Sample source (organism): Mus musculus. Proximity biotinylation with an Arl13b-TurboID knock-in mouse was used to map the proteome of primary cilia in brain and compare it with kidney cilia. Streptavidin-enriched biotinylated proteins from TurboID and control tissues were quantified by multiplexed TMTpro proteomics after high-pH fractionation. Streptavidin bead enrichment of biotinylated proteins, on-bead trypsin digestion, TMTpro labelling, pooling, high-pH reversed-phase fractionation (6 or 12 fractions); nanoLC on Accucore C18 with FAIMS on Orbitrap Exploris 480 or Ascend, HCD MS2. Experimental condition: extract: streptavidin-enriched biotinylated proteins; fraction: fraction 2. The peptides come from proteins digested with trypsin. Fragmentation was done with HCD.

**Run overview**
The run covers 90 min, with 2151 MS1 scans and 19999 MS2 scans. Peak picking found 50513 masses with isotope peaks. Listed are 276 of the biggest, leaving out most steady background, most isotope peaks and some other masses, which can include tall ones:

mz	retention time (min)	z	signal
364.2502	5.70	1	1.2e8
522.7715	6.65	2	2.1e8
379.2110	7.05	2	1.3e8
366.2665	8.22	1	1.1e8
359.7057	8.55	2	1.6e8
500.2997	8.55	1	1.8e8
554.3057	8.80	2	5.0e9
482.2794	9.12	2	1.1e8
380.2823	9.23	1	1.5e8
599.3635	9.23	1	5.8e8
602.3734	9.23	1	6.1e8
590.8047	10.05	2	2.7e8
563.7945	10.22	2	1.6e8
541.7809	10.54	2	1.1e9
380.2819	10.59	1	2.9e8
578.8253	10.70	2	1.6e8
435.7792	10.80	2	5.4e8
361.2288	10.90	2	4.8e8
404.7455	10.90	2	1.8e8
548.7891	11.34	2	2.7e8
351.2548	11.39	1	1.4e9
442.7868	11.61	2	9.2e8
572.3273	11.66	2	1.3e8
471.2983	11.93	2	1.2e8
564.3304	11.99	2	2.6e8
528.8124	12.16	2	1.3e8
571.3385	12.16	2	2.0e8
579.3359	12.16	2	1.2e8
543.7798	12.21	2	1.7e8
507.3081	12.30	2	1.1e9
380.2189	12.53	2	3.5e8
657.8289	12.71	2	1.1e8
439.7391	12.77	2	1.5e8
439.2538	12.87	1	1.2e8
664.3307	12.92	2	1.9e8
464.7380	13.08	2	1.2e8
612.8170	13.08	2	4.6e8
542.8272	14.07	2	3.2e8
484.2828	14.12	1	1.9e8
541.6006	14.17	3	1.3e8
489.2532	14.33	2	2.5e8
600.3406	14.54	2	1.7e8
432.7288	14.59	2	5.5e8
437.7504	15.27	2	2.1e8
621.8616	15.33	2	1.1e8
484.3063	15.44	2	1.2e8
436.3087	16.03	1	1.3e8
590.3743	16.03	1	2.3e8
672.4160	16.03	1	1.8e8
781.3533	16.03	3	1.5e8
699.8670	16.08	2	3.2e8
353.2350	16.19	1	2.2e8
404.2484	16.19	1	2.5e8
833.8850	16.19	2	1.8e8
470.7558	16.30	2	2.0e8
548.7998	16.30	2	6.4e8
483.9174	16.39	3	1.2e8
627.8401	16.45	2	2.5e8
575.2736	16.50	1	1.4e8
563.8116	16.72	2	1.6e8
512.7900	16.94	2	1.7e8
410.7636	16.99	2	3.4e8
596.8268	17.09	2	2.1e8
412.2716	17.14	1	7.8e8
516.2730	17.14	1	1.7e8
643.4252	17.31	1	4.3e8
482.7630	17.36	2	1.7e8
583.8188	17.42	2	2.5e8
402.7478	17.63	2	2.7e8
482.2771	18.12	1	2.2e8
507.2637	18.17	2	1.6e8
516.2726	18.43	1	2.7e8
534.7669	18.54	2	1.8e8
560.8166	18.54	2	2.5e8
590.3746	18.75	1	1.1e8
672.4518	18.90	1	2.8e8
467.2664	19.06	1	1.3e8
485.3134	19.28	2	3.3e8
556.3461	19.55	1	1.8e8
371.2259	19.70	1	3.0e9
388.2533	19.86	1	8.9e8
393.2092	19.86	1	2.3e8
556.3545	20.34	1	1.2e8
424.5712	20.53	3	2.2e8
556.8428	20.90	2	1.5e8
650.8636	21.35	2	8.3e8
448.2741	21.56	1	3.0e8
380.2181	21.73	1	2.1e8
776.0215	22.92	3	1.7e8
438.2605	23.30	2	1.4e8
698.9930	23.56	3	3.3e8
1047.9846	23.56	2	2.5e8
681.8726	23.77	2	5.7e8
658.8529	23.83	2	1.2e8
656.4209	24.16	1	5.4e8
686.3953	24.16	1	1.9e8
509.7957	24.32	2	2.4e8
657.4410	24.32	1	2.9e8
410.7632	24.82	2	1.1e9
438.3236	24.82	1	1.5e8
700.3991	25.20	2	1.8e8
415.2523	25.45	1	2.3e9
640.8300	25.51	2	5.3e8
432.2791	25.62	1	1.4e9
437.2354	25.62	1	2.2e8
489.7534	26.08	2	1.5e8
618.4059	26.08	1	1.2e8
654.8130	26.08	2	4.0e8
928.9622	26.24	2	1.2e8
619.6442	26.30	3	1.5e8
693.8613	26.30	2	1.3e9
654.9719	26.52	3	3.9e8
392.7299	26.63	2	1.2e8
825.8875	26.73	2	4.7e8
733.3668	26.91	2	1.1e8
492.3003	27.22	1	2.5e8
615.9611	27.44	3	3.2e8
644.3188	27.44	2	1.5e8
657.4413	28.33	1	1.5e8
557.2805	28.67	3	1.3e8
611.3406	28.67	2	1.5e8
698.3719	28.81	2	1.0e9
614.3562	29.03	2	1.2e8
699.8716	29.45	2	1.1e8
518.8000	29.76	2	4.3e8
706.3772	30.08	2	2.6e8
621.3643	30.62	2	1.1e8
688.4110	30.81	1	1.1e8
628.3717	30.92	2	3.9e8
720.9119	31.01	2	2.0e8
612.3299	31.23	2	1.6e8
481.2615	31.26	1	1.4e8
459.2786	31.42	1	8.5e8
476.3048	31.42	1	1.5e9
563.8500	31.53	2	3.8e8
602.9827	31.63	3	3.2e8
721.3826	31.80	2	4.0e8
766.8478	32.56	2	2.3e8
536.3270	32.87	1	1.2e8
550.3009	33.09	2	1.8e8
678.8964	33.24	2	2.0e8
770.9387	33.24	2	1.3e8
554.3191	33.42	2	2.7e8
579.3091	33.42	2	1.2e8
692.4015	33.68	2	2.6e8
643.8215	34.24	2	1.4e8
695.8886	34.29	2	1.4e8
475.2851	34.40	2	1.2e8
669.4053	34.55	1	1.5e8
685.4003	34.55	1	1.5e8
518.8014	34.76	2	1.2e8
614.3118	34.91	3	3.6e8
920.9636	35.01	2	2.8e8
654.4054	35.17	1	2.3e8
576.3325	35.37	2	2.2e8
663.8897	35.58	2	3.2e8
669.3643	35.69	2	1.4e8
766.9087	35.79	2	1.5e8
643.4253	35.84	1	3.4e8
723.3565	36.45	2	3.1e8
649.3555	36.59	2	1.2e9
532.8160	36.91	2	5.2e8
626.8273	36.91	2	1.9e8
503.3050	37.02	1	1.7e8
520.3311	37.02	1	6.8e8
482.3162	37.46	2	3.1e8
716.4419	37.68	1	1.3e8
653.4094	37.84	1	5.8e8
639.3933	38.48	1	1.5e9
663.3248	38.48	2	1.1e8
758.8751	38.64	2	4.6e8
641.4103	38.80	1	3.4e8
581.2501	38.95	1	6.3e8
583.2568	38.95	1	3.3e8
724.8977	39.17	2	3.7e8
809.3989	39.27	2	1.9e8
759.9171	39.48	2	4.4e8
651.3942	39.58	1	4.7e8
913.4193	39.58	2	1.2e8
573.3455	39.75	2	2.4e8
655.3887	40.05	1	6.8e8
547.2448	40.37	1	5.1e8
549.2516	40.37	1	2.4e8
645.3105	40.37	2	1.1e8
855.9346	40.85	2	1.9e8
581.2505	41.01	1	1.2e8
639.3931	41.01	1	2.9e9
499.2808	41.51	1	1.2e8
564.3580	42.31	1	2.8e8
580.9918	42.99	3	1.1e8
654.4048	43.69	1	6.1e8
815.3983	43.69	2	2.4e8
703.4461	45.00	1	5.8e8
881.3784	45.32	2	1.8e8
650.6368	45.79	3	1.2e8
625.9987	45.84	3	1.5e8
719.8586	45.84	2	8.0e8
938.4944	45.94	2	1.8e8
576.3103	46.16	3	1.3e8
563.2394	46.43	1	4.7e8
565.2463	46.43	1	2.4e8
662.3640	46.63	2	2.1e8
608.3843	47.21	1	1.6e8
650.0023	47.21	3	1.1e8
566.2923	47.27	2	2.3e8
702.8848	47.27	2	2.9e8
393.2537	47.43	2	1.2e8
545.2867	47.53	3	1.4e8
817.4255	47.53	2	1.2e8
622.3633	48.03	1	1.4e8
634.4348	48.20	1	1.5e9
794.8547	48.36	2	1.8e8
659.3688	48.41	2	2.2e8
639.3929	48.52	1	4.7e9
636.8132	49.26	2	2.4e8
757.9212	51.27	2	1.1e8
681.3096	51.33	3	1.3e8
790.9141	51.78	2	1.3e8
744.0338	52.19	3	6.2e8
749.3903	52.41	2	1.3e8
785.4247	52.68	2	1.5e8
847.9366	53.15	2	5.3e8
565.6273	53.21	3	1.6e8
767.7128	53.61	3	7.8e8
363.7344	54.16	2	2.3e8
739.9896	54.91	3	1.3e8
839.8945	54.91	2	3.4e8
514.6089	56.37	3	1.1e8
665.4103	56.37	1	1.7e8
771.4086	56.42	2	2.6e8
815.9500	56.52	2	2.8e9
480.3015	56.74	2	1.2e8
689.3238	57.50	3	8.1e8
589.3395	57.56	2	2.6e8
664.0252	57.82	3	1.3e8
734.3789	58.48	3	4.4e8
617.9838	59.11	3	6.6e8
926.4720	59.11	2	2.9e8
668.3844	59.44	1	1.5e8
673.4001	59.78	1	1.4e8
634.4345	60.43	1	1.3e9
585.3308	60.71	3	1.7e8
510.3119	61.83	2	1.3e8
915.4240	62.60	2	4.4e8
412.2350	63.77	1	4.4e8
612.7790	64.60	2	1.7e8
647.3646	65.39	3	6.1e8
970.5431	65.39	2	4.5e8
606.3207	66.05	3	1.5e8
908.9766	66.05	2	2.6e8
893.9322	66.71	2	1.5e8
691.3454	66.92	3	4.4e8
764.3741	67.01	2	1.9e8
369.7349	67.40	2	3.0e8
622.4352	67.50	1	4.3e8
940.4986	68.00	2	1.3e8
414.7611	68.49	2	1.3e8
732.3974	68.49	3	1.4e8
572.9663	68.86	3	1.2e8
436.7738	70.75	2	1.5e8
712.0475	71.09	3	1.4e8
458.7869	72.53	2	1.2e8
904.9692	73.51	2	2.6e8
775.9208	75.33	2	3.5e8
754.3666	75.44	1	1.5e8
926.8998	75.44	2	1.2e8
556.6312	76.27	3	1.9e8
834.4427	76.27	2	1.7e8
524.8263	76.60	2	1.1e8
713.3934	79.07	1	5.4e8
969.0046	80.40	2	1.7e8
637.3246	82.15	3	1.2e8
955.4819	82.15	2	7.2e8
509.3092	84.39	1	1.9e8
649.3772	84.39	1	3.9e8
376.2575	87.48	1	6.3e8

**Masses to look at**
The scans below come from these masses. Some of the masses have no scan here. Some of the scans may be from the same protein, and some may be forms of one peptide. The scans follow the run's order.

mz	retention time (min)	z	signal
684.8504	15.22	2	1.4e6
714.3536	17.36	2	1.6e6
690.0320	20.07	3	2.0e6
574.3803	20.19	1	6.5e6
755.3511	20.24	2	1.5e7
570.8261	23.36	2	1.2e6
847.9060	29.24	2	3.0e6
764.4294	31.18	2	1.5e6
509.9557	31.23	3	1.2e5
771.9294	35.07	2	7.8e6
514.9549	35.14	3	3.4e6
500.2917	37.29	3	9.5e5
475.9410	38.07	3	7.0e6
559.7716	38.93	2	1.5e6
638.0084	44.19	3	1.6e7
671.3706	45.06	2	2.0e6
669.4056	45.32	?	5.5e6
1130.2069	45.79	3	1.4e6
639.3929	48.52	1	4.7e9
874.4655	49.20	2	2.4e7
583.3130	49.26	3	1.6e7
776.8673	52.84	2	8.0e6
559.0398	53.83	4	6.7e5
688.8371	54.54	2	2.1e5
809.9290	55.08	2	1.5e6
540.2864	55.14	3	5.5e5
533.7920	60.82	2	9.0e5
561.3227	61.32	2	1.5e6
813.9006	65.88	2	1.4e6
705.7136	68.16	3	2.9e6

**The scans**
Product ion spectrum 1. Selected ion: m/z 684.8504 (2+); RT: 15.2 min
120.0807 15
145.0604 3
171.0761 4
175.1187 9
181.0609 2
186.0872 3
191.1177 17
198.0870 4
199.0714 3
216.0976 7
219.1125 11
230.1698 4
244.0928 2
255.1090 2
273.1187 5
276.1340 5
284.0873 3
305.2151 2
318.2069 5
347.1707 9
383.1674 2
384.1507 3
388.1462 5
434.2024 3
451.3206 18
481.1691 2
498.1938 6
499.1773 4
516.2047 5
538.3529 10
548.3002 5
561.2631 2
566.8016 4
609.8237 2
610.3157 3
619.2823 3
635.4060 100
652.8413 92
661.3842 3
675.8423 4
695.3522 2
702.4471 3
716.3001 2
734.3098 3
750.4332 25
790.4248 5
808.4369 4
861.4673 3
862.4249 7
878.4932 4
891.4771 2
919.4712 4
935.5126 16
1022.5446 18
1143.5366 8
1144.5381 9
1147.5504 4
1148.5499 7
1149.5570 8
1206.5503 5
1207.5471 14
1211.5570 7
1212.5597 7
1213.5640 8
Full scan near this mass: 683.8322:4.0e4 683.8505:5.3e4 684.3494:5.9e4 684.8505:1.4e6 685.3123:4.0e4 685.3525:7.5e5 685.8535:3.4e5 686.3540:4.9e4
Proposed peptide: AFQSGQDPSK[+304.2071] (0.90)
Fragment ions:
120.0807: imm(F)
145.0604: internal-SG
186.0872: internal-GQ
191.1177: a2
198.0870: internal-QS-H2O
216.0976: internal-QS
219.1125: b2
244.0928: internal-QD
255.1090: internal-QSG-H2O
273.1187: internal-QSG
276.1340: internal-FQ
305.2151: whole tag
347.1707: b3
388.1462: internal-SGQD
434.2024: b4
451.3206: y1
538.3529: y2
566.8016: y8-H2O++
619.2823: b6
635.4060: y3
716.3001: b7-H2O
734.3098: b7
750.4332: y4
861.4673: y5-NH3
878.4932: y5
935.5126: y6
1022.5446: y7

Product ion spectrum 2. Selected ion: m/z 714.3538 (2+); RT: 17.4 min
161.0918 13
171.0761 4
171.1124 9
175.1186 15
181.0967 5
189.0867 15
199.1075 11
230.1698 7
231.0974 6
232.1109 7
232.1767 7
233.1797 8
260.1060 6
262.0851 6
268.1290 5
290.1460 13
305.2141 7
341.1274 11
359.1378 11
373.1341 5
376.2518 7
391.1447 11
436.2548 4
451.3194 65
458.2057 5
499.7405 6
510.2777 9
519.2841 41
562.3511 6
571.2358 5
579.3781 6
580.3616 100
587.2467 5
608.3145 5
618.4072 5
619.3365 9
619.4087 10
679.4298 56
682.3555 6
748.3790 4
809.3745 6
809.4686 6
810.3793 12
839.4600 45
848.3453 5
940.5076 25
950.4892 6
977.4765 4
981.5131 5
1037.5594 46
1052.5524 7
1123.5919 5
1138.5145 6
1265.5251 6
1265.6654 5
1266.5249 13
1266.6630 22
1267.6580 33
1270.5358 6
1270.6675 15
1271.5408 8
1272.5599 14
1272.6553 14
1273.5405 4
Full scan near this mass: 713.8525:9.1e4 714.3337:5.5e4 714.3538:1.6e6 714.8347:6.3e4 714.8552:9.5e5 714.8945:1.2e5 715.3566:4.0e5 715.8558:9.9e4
Proposed peptide: TSSDPTC[+57.0215]VEK[+304.2071] (0.99)
Fragment ions:
161.0918: a2
171.0761: b2-H2O
171.1124: internal-PT-CO
181.0967: internal-PT-H2O
189.0867: b2
199.1075: internal-PT
232.1109: internal-C[+57.0215]V-CO
260.1060: internal-C[+57.0215]V
262.0851: internal-TC[+57.0215]
305.2141: whole tag
341.1274: internal-PTC[+57.0215]-H2O
359.1378: internal-PTC[+57.0215]
373.1341: b4-H2O
391.1447: b4
451.3194: y1
458.2057: internal-PTC[+57.0215]V
510.2777: y6-H2O++
519.2841: y6++
562.3511: y2-H2O
571.2358: b6-H2O
580.3616: y2
587.2467: internal-PTC[+57.0215]VE
679.4298: y3
839.4600: y4
848.3453: b8
940.5076: y5
1037.5594: y6

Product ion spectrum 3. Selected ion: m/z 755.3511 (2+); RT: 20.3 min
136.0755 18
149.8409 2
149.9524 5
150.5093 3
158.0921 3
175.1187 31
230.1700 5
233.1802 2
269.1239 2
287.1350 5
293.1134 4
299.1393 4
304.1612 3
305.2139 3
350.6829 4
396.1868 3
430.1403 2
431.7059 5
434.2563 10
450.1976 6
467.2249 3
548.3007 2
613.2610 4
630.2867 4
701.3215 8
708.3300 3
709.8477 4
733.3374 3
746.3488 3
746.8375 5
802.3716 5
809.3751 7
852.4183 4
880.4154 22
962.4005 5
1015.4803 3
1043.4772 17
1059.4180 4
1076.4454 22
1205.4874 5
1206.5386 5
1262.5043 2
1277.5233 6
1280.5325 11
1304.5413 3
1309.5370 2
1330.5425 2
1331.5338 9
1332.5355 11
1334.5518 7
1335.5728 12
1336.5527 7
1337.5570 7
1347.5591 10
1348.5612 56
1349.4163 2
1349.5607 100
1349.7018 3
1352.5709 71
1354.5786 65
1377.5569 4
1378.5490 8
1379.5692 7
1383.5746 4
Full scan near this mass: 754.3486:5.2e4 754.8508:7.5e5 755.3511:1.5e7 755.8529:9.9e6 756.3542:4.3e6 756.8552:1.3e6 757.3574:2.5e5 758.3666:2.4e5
Proposed peptide: [+304.2071]-ENC[+57.0215]TAYYER (0.99)
Fragment ions:
136.0755: imm(Y)
158.0921: y1-NH3
175.1187: y1
287.1350: y2-NH3
304.1612: y2
305.2139: whole tag
434.2563: b1
450.1976: y3-NH3
467.2249: y3
548.3007: b2
613.2610: y4-NH3
630.2867: y4
701.3215: y5
708.3300: b3
746.3488: prec-H2O++
746.8375: prec-NH3++
802.3716: y6
809.3751: b4
852.4183: a5
880.4154: b5
962.4005: y7
1015.4803: a6
1043.4772: b6
1059.4180: y8-NH3
1076.4454: y8
1206.5386: b7
1335.5728: b8

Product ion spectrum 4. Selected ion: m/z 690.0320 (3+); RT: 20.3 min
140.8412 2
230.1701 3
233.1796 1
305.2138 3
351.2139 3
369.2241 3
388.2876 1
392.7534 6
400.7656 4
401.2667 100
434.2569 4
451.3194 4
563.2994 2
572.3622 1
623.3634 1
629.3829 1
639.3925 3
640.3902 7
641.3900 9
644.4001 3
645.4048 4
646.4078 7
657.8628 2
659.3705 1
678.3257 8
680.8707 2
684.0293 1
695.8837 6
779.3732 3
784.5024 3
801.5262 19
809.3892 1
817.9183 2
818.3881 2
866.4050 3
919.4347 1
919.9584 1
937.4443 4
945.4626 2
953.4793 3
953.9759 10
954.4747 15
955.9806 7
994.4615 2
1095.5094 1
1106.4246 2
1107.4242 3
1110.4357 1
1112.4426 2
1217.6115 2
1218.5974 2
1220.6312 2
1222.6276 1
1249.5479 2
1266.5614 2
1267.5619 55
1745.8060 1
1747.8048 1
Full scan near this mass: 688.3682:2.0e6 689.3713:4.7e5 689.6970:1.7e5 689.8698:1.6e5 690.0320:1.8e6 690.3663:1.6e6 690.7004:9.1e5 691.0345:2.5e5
Proposed peptide: [+304.2071]-EEDTSAGTGDPPRK[+304.2071] (0.99)
Fragment ions:
305.2138: whole tag
351.2139: internal-PPR
392.7534: y4-NH3++
401.2667: y4++
434.2569: b1
451.3194: y1
563.2994: b2
678.3257: b3
684.0293: prec-H2O+++
695.8837: y11++
779.3732: b4
784.5024: y4-NH3
801.5262: y4
809.3892: b13++
817.9183: y13++
866.4050: b5
919.4347: b6-H2O
937.4443: b6
994.4615: b7
1095.5094: b8
1249.5479: b10-H2O
1267.5619: b10

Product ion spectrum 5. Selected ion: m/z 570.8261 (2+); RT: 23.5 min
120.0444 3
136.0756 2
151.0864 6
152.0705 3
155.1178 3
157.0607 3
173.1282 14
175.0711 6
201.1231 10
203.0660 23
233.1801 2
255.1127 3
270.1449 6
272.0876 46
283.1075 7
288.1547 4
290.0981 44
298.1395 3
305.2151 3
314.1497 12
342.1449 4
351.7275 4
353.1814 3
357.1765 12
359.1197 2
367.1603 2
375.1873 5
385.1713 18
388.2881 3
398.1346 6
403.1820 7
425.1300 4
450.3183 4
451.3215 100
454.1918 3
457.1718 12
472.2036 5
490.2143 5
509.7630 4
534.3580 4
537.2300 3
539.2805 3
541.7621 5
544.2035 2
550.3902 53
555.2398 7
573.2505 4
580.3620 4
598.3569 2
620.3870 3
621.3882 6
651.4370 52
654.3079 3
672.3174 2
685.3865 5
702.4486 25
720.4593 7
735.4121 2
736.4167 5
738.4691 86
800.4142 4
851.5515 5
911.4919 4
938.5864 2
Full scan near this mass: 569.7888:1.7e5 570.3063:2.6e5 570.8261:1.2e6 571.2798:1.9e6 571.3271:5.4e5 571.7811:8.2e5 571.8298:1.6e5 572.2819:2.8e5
Proposed peptide: SDSLSTVK[+304.2071] (0.99)
Fragment ions:
173.1282: internal-SL-CO
175.0711: a2
201.1231: internal-SL
203.0660: b2
270.1449: internal-SLS-H2O
272.0876: b3-H2O
288.1547: internal-SLS
290.0981: b3
305.2151: whole tag
375.1873: a4
385.1713: b4-H2O
403.1820: b4
451.3215: y1
472.2036: b5-H2O
490.2143: b5
550.3902: y2
573.2505: b6-H2O
651.4370: y3
672.3174: b7-H2O
720.4593: y4-H2O
738.4691: y4
851.5515: y5
938.5864: y6

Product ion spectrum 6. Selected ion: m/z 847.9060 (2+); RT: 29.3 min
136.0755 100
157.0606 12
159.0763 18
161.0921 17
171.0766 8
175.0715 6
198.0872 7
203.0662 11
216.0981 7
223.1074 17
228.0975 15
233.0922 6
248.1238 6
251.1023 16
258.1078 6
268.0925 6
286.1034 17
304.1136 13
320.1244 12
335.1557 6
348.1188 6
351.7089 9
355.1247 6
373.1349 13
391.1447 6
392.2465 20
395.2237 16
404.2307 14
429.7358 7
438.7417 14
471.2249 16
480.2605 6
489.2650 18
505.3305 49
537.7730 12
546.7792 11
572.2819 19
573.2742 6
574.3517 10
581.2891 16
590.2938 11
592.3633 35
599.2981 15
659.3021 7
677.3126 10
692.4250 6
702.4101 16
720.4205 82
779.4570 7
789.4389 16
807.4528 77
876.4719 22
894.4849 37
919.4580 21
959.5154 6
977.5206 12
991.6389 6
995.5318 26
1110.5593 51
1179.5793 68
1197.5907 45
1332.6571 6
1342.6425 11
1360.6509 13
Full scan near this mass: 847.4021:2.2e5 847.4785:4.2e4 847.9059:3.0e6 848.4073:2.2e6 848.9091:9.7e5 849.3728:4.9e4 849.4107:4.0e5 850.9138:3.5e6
Proposed peptide: [+304.2071]-SISQSSTDSYSSAA (0.99)
Fragment ions:
136.0755: imm(Y)
157.0606: internal-SS-H2O
159.0763: internal-SA
161.0921: y2
175.0715: internal-SS
198.0872: internal-SQ-H2O
203.0662: internal-DS
216.0981: internal-SQ
223.1074: internal-SY-CO
233.0922: internal-SY-H2O
248.1238: y3
251.1023: internal-SY
286.1034: internal-STD-H2O
304.1136: internal-STD
335.1557: y4
391.1447: internal-SSTD
392.2465: b1
505.3305: b2
574.3517: b3-H2O
592.3633: b3
692.4250: a4
702.4101: b4-H2O
720.4205: b4
779.4570: a5
789.4389: b5-H2O
807.4528: b5
876.4719: b6-H2O
894.4849: b6
977.5206: b7-H2O
995.5318: b7
1110.5593: b8
1179.5793: b9-H2O
1197.5907: b9
1332.6571: a10
1342.6425: b10-H2O
1360.6509: b10

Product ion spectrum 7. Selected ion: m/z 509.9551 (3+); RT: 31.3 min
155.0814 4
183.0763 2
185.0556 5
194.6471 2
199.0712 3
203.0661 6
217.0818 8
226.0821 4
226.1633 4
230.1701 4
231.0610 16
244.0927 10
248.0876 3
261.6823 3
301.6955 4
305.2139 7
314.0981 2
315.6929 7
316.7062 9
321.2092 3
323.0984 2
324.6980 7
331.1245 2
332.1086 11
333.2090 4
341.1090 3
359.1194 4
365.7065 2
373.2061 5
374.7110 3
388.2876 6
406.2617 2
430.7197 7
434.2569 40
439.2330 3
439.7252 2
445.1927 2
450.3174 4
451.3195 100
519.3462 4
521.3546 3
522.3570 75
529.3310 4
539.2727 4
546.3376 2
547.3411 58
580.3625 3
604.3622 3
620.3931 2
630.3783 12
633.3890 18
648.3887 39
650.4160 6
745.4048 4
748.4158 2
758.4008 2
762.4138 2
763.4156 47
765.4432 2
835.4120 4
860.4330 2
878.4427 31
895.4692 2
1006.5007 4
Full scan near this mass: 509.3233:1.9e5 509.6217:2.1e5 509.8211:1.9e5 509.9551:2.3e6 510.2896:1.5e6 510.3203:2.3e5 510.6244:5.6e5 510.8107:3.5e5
Proposed peptide: [+304.2071]-ELTDDQAK[+304.2071] (0.99)
Fragment ions:
199.0712: internal-TD-H2O
203.0661: internal-DD-CO
217.0818: internal-TD
226.1633: y1++
231.0610: internal-DD
244.0927: internal-DQ
261.6823: y2++
305.2139: whole tag
314.0981: internal-TDD-H2O
332.1086: internal-TDD
359.1194: internal-DDQ
374.7110: y4-NH3++
406.2617: a1
434.2569: b1
445.1927: internal-LTDD
451.3195: y1
519.3462: a2
522.3570: y2
529.3310: b2-H2O
547.3411: b2
620.3931: a3
630.3783: b3-H2O
633.3890: y3-NH3
648.3887: b3
650.4160: y3
745.4048: b4-H2O
748.4158: y4-NH3
763.4156: b4
765.4432: y4
860.4330: b5-H2O
878.4427: b5
1006.5007: b6

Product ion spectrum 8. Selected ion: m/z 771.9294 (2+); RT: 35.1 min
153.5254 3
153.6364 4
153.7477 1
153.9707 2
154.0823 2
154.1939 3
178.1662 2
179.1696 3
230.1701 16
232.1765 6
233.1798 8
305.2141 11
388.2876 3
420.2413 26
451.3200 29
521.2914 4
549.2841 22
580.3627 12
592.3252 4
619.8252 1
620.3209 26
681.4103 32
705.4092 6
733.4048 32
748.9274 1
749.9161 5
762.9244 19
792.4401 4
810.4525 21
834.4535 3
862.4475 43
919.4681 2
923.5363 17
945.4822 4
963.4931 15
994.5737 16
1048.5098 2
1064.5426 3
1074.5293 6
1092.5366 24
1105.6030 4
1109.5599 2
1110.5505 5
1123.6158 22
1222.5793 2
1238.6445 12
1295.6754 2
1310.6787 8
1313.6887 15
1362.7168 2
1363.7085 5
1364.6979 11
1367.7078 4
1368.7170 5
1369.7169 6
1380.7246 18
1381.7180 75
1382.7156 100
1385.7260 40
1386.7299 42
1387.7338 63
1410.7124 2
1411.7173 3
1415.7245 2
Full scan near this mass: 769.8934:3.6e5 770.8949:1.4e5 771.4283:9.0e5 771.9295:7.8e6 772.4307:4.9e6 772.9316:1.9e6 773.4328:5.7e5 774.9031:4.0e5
Proposed peptide: [+304.2071]-DEALETEK[+304.2071] (0.99)
Fragment ions:
305.2141: whole tag
420.2413: b1
451.3200: y1
521.2914: a2
549.2841: b2
580.3627: y2
592.3252: a3
620.3209: b3
681.4103: y3
705.4092: a4
733.4048: b4
762.9244: prec-H2O++
792.4401: y4-H2O
810.4525: y4
834.4535: a5
862.4475: b5
923.5363: y5
945.4822: b6-H2O
963.4931: b6
994.5737: y6
1064.5426: a7
1074.5293: b7-H2O
1092.5366: b7
1105.6030: y7-H2O
1123.6158: y7

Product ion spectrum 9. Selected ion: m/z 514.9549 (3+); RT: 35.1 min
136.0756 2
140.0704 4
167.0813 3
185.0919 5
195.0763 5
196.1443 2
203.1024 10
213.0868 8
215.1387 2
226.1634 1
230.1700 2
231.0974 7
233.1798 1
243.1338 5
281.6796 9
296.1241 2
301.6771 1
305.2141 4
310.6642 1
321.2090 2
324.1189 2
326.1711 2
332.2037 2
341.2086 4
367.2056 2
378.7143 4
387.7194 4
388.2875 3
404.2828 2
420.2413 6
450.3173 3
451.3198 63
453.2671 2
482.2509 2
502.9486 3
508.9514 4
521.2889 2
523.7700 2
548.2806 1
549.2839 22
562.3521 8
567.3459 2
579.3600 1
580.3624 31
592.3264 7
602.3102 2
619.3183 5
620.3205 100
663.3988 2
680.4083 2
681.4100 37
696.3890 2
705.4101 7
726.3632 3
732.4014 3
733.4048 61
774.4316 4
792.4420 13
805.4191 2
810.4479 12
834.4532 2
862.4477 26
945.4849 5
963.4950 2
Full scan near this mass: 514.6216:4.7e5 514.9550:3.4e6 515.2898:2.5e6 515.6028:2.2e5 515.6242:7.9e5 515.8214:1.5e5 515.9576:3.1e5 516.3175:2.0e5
The same neutral mass as scan 8, at another charge and at about the same time. Shared peaks include scan 8's b3, b4, b5, b6, y1, y2, y3 and y4.
Proposed peptide: [+304.2071]-DEALETEK[+304.2071] (0.99)
Fragment ions:
203.1024: internal-ET-CO
213.0868: internal-ET-H2O
215.1387: internal-LE-CO
226.1634: y1++
231.0974: internal-ET
243.1338: internal-LE
281.6796: y2-H2O++
305.2141: whole tag
332.2037: y3-H2O++
341.2086: y3++
420.2413: b1
451.3198: y1
453.2671: y5-H2O++
508.9514: prec-H2O+++
521.2889: a2
549.2839: b2
562.3521: y2-H2O
580.3624: y2
592.3264: a3
602.3102: b3-H2O
620.3205: b3
663.3988: y3-H2O
681.4100: y3
705.4101: a4
733.4048: b4
792.4420: y4-H2O
810.4479: y4
834.4532: a5
862.4477: b5
945.4849: b6-H2O
963.4950: b6

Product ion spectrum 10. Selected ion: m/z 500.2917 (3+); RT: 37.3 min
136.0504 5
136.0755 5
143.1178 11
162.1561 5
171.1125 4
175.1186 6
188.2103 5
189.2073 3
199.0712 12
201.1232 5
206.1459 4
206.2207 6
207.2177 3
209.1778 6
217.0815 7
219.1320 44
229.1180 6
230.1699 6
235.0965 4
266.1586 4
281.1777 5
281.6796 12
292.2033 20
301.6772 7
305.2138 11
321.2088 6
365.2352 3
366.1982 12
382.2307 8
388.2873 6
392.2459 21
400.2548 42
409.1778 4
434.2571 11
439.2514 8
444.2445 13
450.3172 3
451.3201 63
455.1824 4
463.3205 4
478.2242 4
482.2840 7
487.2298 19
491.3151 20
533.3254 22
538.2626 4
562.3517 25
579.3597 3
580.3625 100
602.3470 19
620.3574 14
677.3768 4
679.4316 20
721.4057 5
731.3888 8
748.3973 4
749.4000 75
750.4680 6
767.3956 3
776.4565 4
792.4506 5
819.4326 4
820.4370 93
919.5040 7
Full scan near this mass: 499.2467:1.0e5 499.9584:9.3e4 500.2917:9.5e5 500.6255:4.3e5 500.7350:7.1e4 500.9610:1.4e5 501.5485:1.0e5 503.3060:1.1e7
Proposed peptide: [+304.2071]-EVSEAVEK[+304.2071] (0.99)
Fragment ions:
143.1178: internal-AV-CO
171.1125: internal-AV
199.0712: internal-SE-H2O
201.1232: internal-VE-CO
217.0815: internal-SE
229.1180: internal-VE
281.6796: y2-H2O++
305.2138: whole tag
434.2571: b1
451.3201: y1
533.3254: b2
562.3517: y2-H2O
580.3625: y2
602.3470: b3-H2O
620.3574: b3
679.4316: y3
721.4057: a4
731.3888: b4-H2O
749.4000: b4
750.4680: y4
820.4370: b5
919.5040: b6

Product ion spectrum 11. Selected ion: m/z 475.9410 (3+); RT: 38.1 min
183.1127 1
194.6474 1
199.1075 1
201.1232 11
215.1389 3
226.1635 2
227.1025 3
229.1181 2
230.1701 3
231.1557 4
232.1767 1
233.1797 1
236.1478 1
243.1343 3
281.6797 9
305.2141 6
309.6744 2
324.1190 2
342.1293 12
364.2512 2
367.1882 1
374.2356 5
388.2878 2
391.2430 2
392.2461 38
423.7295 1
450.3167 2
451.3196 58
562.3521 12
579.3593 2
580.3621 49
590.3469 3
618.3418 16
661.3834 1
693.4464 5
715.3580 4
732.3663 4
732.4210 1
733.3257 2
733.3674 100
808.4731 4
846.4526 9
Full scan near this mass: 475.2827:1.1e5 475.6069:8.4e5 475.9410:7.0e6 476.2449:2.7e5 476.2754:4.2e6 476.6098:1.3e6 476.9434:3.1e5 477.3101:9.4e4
Proposed peptide: [+304.2071]-SPEDLEK[+304.2071] (0.99)
Fragment ions:
199.1075: internal-PE-CO
201.1232: internal-DL-CO
215.1389: internal-LE-CO
226.1635: y1++
227.1025: internal-PE
229.1181: internal-DL
243.1343: internal-LE
281.6797: y2-H2O++
305.2141: whole tag
324.1190: internal-PED-H2O
342.1293: internal-PED
364.2512: a1
392.2461: b1
451.3196: y1
562.3521: y2-H2O
580.3621: y2
590.3469: a3
618.3418: b3
693.4464: y3
715.3580: b4-H2O
733.3674: b4
808.4731: y4
846.4526: b5

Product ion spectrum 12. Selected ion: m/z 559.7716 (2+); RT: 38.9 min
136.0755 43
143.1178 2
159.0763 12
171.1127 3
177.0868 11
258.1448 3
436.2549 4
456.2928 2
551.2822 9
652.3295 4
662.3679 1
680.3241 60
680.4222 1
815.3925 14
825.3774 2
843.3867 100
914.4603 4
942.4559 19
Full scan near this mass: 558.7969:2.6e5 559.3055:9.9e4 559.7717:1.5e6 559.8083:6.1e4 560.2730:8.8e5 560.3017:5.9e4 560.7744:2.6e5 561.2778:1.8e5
Proposed peptide: [+304.2071]-MDEYVAS (0.98)
Fragment ions:
136.0755: imm(Y)
143.1178: internal-VA-CO
159.0763: y2-H2O
171.1127: internal-VA
177.0868: y2
258.1448: y3-H2O
436.2549: b1
551.2822: b2
652.3295: a3
680.3241: b3
815.3925: a4
825.3774: b4-H2O
843.3867: b4
914.4603: a5
942.4559: b5

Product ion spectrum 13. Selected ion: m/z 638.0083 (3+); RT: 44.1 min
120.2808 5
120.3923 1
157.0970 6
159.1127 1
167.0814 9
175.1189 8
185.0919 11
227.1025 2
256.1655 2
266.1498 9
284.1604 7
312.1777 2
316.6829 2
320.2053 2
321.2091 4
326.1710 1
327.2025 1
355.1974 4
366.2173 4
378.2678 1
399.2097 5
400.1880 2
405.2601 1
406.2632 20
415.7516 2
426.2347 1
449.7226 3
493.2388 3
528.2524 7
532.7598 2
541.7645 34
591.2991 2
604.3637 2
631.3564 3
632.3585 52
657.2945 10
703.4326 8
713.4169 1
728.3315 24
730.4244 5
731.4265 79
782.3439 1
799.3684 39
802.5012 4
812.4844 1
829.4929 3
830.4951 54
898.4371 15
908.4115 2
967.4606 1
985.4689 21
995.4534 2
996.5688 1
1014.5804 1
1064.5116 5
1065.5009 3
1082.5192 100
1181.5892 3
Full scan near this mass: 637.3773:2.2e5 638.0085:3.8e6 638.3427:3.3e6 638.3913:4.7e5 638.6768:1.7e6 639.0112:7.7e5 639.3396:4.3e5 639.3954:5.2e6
Proposed peptide: [+304.2071]-TPEVVPSVAAEESHR (0.99)
Fragment ions:
157.0970: internal-PS-CO
167.0814: internal-PS-H2O
175.1189: y1
185.0919: internal-PS
227.1025: internal-PE
266.1498: internal-VPS-H2O
284.1604: internal-VPS
312.1777: y2
326.1710: internal-PEV
355.1974: internal-PSVA
378.2678: a1
399.2097: y3
400.1880: y7++
406.2632: b1
426.2347: internal-PSVAA
449.7226: y8++
493.2388: y9++
528.2524: y4
532.7598: y10-H2O++
541.7645: y10++
591.2991: y11++
604.3637: a3
632.3585: b3
657.2945: y5
703.4326: a4
713.4169: b4-H2O
728.3315: y6
731.4265: b4
782.3439: y7-NH3
799.3684: y7
802.5012: a5
812.4844: b5-H2O
830.4951: b5
898.4371: y8
967.4606: y9-H2O
985.4689: y9
996.5688: b7-H2O
1014.5804: b7
1064.5116: y10-H2O
1065.5009: y10-NH3
1082.5192: y10
1181.5892: y11

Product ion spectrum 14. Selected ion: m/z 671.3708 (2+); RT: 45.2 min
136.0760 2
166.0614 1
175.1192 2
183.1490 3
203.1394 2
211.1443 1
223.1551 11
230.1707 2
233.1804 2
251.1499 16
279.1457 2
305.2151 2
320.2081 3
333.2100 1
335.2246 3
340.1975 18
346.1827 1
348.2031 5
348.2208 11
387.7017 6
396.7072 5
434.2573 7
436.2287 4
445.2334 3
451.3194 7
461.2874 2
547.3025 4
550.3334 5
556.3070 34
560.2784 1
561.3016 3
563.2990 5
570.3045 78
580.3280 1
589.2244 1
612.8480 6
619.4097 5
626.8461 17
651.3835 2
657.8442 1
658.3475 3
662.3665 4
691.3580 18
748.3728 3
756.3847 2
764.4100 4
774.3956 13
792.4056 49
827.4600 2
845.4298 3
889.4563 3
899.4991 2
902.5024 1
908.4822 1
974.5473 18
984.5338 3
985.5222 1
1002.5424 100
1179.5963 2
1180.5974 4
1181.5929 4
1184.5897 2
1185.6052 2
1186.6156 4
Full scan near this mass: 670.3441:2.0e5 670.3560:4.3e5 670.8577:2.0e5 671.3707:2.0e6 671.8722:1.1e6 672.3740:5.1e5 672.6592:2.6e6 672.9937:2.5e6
Proposed peptide: [+304.2071]-EEQTPLHIA (0.99)
Fragment ions:
183.1490: internal-PL-CO
203.1394: y2
211.1443: internal-PL
223.1551: internal-LH-CO
251.1499: internal-LH
305.2151: whole tag
340.1975: y3
348.2031: internal-PLH
434.2573: b1
461.2874: internal-PLHI
550.3334: y5
561.3016: b7-H2O++
563.2990: b2
570.3045: b7++
626.8461: b8++
651.3835: y6
662.3665: prec-H2O++
691.3580: b3
764.4100: a4
774.3956: b4-H2O
792.4056: b4
889.4563: b5
908.4822: y8
974.5473: a6
984.5338: b6-H2O
985.5222: b6-NH3
1002.5424: b6

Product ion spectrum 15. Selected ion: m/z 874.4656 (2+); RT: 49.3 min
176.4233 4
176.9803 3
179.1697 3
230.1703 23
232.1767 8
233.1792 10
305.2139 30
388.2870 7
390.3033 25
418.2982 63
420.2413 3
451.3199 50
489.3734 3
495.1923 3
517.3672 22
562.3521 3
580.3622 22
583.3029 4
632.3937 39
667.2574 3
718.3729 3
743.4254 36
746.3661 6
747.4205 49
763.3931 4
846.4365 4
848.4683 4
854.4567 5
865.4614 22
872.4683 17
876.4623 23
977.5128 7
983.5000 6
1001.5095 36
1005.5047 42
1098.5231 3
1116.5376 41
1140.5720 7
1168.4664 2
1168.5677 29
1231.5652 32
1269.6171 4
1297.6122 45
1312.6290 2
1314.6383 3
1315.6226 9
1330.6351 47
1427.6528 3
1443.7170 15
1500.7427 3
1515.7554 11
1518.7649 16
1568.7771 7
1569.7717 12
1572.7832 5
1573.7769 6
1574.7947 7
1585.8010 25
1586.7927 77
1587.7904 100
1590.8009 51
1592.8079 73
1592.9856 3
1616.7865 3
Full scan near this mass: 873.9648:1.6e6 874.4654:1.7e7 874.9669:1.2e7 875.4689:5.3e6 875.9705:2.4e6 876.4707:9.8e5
Proposed peptide: [+304.2071]-IVDDEEYEK[+304.2071] (0.99)
Fragment ions:
305.2139: whole tag
390.3033: a1
418.2982: b1
451.3199: y1
489.3734: a2
517.3672: b2
562.3521: y2-H2O
580.3622: y2
632.3937: b3
743.4254: y3
747.4205: b4
848.4683: a5
854.4567: y4-H2O
865.4614: prec-H2O++
872.4683: y4
876.4623: b5
977.5128: a6
983.5000: y5-H2O
1001.5095: y5
1005.5047: b6
1098.5231: y6-H2O
1116.5376: y6
1140.5720: a7
1168.5677: b7
1231.5652: y7
1269.6171: a8
1297.6122: b8
1312.6290: y8-H2O
1330.6351: y8

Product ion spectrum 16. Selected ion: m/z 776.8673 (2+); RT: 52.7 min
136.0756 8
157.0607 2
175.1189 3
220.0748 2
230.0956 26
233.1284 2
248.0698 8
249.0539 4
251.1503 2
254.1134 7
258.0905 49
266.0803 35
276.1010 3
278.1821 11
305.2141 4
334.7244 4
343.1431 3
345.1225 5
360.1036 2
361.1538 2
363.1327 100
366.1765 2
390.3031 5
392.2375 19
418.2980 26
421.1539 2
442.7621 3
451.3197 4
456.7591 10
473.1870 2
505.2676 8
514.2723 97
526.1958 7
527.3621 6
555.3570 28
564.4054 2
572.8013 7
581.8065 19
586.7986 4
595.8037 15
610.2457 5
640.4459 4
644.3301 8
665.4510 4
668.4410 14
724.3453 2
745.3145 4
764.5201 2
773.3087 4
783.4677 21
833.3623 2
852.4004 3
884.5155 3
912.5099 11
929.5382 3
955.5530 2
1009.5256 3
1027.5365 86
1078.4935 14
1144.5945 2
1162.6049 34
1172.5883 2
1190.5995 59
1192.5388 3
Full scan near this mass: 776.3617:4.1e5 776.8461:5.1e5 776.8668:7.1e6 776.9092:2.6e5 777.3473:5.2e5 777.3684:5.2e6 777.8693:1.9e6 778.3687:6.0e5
Proposed peptide: [+304.2071]-LHLDEDYPC[+57.0215]S (0.99)
Fragment ions:
136.0756: imm(Y)
230.0956: internal-PC[+57.0215]-CO
248.0698: y2-H2O
251.1503: internal-HL
258.0905: internal-PC[+57.0215]
266.0803: y2
305.2141: whole tag
345.1225: y3-H2O
360.1036: internal-DED
363.1327: y3
366.1765: internal-HLD
390.3031: a1
418.2980: b1
421.1539: internal-YPC[+57.0215]
456.7591: b5++
473.1870: internal-LDED
505.2676: b6-H2O++
514.2723: b6++
526.1958: y4
527.3621: a2
555.3570: b2
586.7986: b7-H2O++
595.8037: b7++
640.4459: a3
644.3301: b8++
668.4410: b3
724.3453: b9++
783.4677: b4
884.5155: a5
912.5099: b5
1009.5256: b6-H2O
1027.5365: b6
1162.6049: a7
1172.5883: b7-H2O
1190.5995: b7

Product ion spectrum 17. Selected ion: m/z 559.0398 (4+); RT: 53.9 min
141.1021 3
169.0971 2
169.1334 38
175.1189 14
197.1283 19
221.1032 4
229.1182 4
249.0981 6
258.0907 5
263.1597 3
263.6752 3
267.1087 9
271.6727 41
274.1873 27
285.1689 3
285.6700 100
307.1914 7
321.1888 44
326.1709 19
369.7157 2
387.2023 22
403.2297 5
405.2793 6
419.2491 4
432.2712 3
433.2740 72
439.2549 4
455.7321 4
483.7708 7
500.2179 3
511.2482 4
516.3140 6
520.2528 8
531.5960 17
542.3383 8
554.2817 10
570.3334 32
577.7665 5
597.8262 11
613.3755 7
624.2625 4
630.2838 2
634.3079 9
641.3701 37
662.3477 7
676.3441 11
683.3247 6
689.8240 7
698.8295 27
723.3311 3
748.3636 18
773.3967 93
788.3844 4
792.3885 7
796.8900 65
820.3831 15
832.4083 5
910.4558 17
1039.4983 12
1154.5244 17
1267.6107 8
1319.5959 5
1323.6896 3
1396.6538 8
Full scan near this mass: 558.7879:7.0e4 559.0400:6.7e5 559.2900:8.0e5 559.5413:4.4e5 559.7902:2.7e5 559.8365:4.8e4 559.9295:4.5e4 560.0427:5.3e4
Proposed peptide: [+304.2071]-QHAPVEIDEHPC[+57.0215]IEVR (0.99)
Fragment ions:
141.1021: internal-AP-CO
169.0971: internal-AP
169.1334: internal-PV-CO
175.1189: y1
197.1283: internal-PV
229.1182: internal-VE
249.0981: internal-EH-H2O
258.0907: internal-PC[+57.0215]
267.1087: internal-EH
274.1873: y2
285.6700: b2++
321.1888: b3++
326.1709: internal-PVE
369.7157: b4++
387.2023: y6++
403.2297: y3
405.2793: a1
419.2491: b5++
433.2740: b1
439.2549: internal-PVEI
455.7321: y7++
483.7708: b6++
500.2179: internal-PC[+57.0215]IE
511.2482: y8-H2O++
516.3140: y4
520.2528: y8++
531.5960: y13+++
542.3383: a2
554.2817: internal-PVEID
570.3334: b2
577.7665: y9++
597.8262: b8++
613.3755: a3
634.3079: y10++
641.3701: b3
662.3477: b9++
676.3441: y5
683.3247: internal-PVEIDE
689.8240: y11-H2O++
698.8295: y11++
748.3636: y12++
773.3967: y6
788.3844: y13-NH3++
796.8900: y13++
832.4083: y14++
910.4558: y7
1039.4983: y8
1154.5244: y9
1267.6107: y10
1323.6896: b9
1396.6538: y11

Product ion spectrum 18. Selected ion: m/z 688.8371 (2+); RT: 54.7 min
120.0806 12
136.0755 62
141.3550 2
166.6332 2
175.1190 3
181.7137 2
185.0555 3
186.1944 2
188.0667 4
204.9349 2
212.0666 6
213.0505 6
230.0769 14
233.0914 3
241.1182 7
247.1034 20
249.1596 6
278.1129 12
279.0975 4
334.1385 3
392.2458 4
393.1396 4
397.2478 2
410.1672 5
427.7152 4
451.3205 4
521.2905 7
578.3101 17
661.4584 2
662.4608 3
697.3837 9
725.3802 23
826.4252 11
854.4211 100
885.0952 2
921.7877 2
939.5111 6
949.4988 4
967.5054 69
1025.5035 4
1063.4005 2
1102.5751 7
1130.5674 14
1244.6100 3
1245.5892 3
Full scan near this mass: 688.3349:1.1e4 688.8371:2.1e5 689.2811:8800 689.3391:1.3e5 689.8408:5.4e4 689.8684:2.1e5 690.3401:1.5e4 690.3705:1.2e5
Proposed peptide: [+304.2071]-SEGFELYNN (0.99)
Fragment ions:
120.0806: imm(F)
136.0755: imm(Y)
230.0769: y2-NH3
247.1034: y2
278.1129: internal-YN
334.1385: internal-EGF
392.2458: b1
393.1396: y3-NH3
410.1672: y3
521.2905: b2
578.3101: b3
697.3837: a4
725.3802: b4
826.4252: a5
854.4211: b5
939.5111: a6
949.4988: b6-H2O
967.5054: b6
1102.5751: a7
1130.5674: b7
1244.6100: b8

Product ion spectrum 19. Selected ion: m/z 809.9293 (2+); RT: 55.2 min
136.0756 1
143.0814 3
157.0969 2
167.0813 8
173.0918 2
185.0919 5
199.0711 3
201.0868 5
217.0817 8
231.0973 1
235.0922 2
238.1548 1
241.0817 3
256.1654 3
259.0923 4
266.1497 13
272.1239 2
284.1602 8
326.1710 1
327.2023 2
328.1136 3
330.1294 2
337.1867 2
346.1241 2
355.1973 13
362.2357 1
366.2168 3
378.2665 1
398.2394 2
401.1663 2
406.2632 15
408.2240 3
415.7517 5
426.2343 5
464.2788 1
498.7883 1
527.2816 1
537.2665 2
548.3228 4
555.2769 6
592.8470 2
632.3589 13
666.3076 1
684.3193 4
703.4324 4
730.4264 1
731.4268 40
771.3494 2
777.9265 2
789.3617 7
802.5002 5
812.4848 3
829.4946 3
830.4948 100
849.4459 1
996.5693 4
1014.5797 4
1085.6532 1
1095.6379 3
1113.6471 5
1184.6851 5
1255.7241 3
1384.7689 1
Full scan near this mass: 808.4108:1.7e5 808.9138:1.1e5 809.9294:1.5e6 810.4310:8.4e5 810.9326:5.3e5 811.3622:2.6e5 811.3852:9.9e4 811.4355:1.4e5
Relative to scan 13, this peptide measures about 293.16 Da lighter. Shared peaks include scan 13's b1, b3, b4, b5 and b7. Shifted by that mass: scan 13's y4 to 235.0922 (y2 here), y10 to 789.3617 (y8 here).
Proposed peptide: [+304.2071]-TPEVVPSVAAEES (0.99)
Fragment ions:
143.0814: internal-AA
157.0969: internal-PS-CO
167.0813: internal-PS-H2O
173.0918: internal-AE-CO
185.0919: internal-PS
201.0868: internal-AE
217.0817: y2-H2O
231.0973: internal-EE-CO
235.0922: y2
241.0817: internal-EE-H2O
259.0923: internal-EE
266.1497: internal-VPS-H2O
272.1239: internal-AAE
284.1602: internal-VPS
326.1710: internal-PEV
330.1294: internal-AEE
346.1241: y3-H2O
355.1973: internal-PSVA
378.2665: a1
401.1663: internal-AAEE
406.2632: b1
426.2343: internal-PSVAA
555.2769: internal-PSVAAE
632.3589: b3
703.4324: a4
731.4268: b4
771.3494: y8-H2O
789.3617: y8
802.5002: a5
812.4848: b5-H2O
830.4948: b5
996.5693: b7-H2O
1014.5797: b7
1085.6532: a8
1095.6379: b8-H2O
1113.6471: b8
1184.6851: b9
1255.7241: b10
1384.7689: b11

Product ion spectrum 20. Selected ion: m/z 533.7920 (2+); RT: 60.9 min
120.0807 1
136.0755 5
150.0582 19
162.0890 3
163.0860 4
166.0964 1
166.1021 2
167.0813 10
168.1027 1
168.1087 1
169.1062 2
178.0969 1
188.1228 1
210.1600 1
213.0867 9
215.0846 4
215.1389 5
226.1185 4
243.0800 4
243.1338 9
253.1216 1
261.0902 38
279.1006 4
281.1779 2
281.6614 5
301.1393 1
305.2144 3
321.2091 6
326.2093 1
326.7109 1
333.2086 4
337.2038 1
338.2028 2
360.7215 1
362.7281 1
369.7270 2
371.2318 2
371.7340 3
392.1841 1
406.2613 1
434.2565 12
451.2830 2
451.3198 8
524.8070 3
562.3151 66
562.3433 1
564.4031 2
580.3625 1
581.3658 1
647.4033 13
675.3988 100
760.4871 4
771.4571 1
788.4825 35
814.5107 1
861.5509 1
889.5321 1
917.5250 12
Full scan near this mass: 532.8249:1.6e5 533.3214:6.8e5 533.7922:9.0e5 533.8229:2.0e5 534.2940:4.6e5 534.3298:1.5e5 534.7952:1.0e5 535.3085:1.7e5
Proposed peptide: [+304.2071]-AGEIIEM (0.90)
Fragment ions:
150.0582: y1
215.1389: internal-EI-CO
243.1338: internal-EI
261.0902: y2-H2O
279.1006: y2
305.2144: whole tag
392.1841: y3
562.3151: b3
647.4033: a4
675.3988: b4
760.4871: a5
788.4825: b5
889.5321: a6
917.5250: b6

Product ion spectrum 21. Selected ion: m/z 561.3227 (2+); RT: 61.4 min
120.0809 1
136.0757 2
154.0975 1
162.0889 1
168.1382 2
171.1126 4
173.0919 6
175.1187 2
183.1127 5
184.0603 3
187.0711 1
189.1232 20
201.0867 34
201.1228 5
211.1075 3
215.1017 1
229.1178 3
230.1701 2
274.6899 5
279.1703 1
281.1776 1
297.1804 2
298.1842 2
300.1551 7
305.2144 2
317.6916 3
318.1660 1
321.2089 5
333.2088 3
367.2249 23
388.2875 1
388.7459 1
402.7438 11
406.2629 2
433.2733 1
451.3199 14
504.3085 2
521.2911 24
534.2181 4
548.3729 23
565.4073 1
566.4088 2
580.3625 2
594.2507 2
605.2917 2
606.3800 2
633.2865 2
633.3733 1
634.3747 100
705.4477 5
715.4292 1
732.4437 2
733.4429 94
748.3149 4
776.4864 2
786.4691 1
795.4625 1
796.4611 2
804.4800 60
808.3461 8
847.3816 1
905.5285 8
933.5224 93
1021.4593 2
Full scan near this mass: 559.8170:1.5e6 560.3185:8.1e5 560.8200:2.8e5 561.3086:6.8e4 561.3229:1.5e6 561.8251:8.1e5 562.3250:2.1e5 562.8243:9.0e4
Proposed peptide: [+304.2071]-TDLVAEVA (0.99)
Fragment ions:
171.1126: y2-H2O
173.0919: internal-AE-CO
189.1232: y2
201.0867: internal-AE
201.1228: internal-DL-CO
229.1178: internal-DL
300.1551: y3-H2O
305.2144: whole tag
318.1660: y3
406.2629: b1
521.2911: b2
606.3800: a3
634.3747: b3
705.4477: a4
715.4292: b4-H2O
733.4429: b4
776.4864: a5
786.4691: b5-H2O
804.4800: b5
905.5285: a6
933.5224: b6

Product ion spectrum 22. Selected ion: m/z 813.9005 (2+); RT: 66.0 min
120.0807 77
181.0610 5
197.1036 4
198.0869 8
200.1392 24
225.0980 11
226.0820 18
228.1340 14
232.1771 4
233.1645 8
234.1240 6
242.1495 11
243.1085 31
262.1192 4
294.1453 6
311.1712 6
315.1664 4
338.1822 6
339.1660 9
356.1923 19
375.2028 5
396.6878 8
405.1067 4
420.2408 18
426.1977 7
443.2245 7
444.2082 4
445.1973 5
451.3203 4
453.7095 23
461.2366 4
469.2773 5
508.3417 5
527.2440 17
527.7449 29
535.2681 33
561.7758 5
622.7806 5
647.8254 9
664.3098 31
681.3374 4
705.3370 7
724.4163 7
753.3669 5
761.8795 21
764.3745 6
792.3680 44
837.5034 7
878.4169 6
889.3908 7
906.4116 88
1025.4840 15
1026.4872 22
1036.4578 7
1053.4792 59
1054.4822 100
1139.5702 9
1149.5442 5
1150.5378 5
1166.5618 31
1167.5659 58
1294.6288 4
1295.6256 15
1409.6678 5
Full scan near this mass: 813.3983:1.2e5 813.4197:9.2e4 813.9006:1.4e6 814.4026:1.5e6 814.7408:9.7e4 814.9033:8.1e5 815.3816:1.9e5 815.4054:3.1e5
Proposed peptide: [+304.2071]-DDEQNFIQNLS (0.99)
Fragment ions:
120.0807: imm(F)
200.1392: internal-NL-CO
228.1340: internal-NL
234.1240: internal-NF-CO
242.1495: internal-IQ
243.1085: internal-QN
262.1192: internal-NF
315.1664: y3-H2O
356.1923: internal-IQN
375.2028: internal-NFI
420.2408: b1
443.2245: y4-H2O
444.2082: y4-NH3
461.2366: y4
469.2773: internal-IQNL
535.2681: b2
664.3098: b3
764.3745: a4
792.3680: b4
878.4169: a5
889.3908: b5-NH3
906.4116: b5
1025.4840: a6
1036.4578: b6-NH3
1053.4792: b6
1149.5442: b7-NH3
1150.5378: b7-NH3 isotope
1166.5618: b7
1294.6288: b8

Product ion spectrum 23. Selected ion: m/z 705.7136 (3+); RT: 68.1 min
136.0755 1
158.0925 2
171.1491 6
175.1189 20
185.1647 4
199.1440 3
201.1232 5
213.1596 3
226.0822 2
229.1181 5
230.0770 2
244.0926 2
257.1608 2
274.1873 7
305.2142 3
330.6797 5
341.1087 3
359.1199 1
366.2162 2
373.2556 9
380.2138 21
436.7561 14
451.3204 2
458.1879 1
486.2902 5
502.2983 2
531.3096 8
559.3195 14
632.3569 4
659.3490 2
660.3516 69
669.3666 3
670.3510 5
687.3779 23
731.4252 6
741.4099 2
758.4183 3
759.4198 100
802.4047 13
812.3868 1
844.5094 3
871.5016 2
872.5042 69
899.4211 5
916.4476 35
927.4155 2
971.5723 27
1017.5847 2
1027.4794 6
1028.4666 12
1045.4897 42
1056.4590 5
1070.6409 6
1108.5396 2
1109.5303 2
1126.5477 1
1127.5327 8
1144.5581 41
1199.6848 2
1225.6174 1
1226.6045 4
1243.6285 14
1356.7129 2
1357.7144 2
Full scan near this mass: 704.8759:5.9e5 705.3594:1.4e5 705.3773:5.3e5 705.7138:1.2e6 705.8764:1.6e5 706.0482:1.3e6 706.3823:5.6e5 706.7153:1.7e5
Proposed peptide: [+304.2071]-PEEVLVVENDQGEVVR (0.99)
Fragment ions:
158.0925: y1-NH3
171.1491: internal-VV-CO
175.1189: y1
185.1647: internal-VL-CO
199.1440: internal-VV
201.1232: internal-EV-CO
213.1596: internal-VL
226.0822: internal-EN-H2O
229.1181: internal-EV
230.0770: internal-ND
244.0926: internal-EN
257.1608: y2-NH3
274.1873: y2
305.2142: whole tag
341.1087: internal-END-H2O
359.1199: internal-END
373.2556: y3
458.1879: internal-VEND
502.2983: y4
531.3096: b2
559.3195: y5
632.3569: a3
660.3516: b3
669.3666: y6-H2O
670.3510: y6-NH3
687.3779: y6
731.4252: a4
741.4099: b4-H2O
759.4198: b4
802.4047: y7
844.5094: a5
872.5042: b5
899.4211: y8-NH3
916.4476: y8
971.5723: b6
1027.4794: y9-H2O
1028.4666: y9-NH3
1045.4897: y9
1070.6409: b7
1126.5477: y10-H2O
1127.5327: y10-NH3
1144.5581: y10
1199.6848: b8
1225.6174: y11-H2O
1226.6045: y11-NH3
1243.6285: y11
1356.7129: y12
1357.7144: y12 isotope

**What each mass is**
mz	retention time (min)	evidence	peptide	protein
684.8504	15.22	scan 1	AFQSGQDPSK[+304.2071]	Ank2
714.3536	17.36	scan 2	TSSDPTC[+57.0215]VEK[+304.2071]	Xpo1
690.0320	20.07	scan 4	[+304.2071]-EEDTSAGTGDPPRK[+304.2071]	Usp5
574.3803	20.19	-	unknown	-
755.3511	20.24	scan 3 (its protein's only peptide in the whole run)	[+304.2071]-ENC[+57.0215]TAYYER	Comtd1 (rests on one peptide)
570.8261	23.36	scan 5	SDSLSTVK[+304.2071]	Ank2
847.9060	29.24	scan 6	[+304.2071]-SISQSSTDSYSSAA	Ahcyl1 (or a close relative)
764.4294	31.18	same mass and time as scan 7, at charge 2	[+304.2071]-ELTDDQAK[+304.2071]	Ahcyl1
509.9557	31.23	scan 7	[+304.2071]-ELTDDQAK[+304.2071]	Ahcyl1
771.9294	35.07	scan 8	[+304.2071]-DEALETEK[+304.2071]	Actr1b
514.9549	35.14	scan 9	[+304.2071]-DEALETEK[+304.2071]	Actr1b
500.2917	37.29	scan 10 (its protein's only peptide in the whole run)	[+304.2071]-EVSEAVEK[+304.2071]	Matk (rests on one peptide)
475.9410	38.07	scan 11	[+304.2071]-SPEDLEK[+304.2071]	Ank2 (or a close relative)
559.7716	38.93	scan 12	[+304.2071]-MDEYVAS	Ahcyl1 (or a close relative)
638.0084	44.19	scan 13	[+304.2071]-TPEVVPSVAAEESHR	Ank2
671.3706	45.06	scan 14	[+304.2071]-EEQTPLHIA	Ank2
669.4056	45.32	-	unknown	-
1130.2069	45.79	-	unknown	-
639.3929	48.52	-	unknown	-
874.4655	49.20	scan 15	[+304.2071]-IVDDEEYEK[+304.2071]	Slc8a2
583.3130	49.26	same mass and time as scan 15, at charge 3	[+304.2071]-IVDDEEYEK[+304.2071]	Slc8a2
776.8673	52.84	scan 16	[+304.2071]-LHLDEDYPC[+57.0215]S	Nipsnap1
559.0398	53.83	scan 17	[+304.2071]-QHAPVEIDEHPC[+57.0215]IEVR	Ank2
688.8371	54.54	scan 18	[+304.2071]-SEGFELYNN	Afdn
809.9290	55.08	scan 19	[+304.2071]-TPEVVPSVAAEES	Ank2
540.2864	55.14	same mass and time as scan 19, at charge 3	[+304.2071]-TPEVVPSVAAEES	Ank2
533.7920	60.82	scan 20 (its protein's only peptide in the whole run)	[+304.2071]-AGEIIEM	Nme7 (rests on one peptide)
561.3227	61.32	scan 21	[+304.2071]-TDLVAEVA	Ank2
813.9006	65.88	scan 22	[+304.2071]-DDEQNFIQNLS	Xpo1
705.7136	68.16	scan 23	[+304.2071]-PEEVLVVENDQGEVVR	Xpo1

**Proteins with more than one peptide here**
- Scans 1, 5, 11, 13, 14, 17, 19 and 21: 8 peptides of Ankyrin-2 (Ank2, Q8C8R3). These scans cover residues 496-504, 1097-1103, 1571-1586, 1956-1965, 2059-2073, 2455-2462 and 3188-3195 of its 3898 residues. 1 of the peptides could also come from a close relative.
- Scans 2, 22 and 23: 3 peptides of Exportin-1 (Xpo1, Q6P5F9). These scans cover residues 113-122, 313-323 and 427-442 of its 1071 residues.
- Scans 6, 7 and 12: 3 peptides of S-adenosylhomocysteine hydrolase-like protein 1 (Ahcyl1, Q80SW1). These scans cover residues 66-79, 488-494 and 506-513 of its 530 residues. 2 of the peptides could also come from a close relative.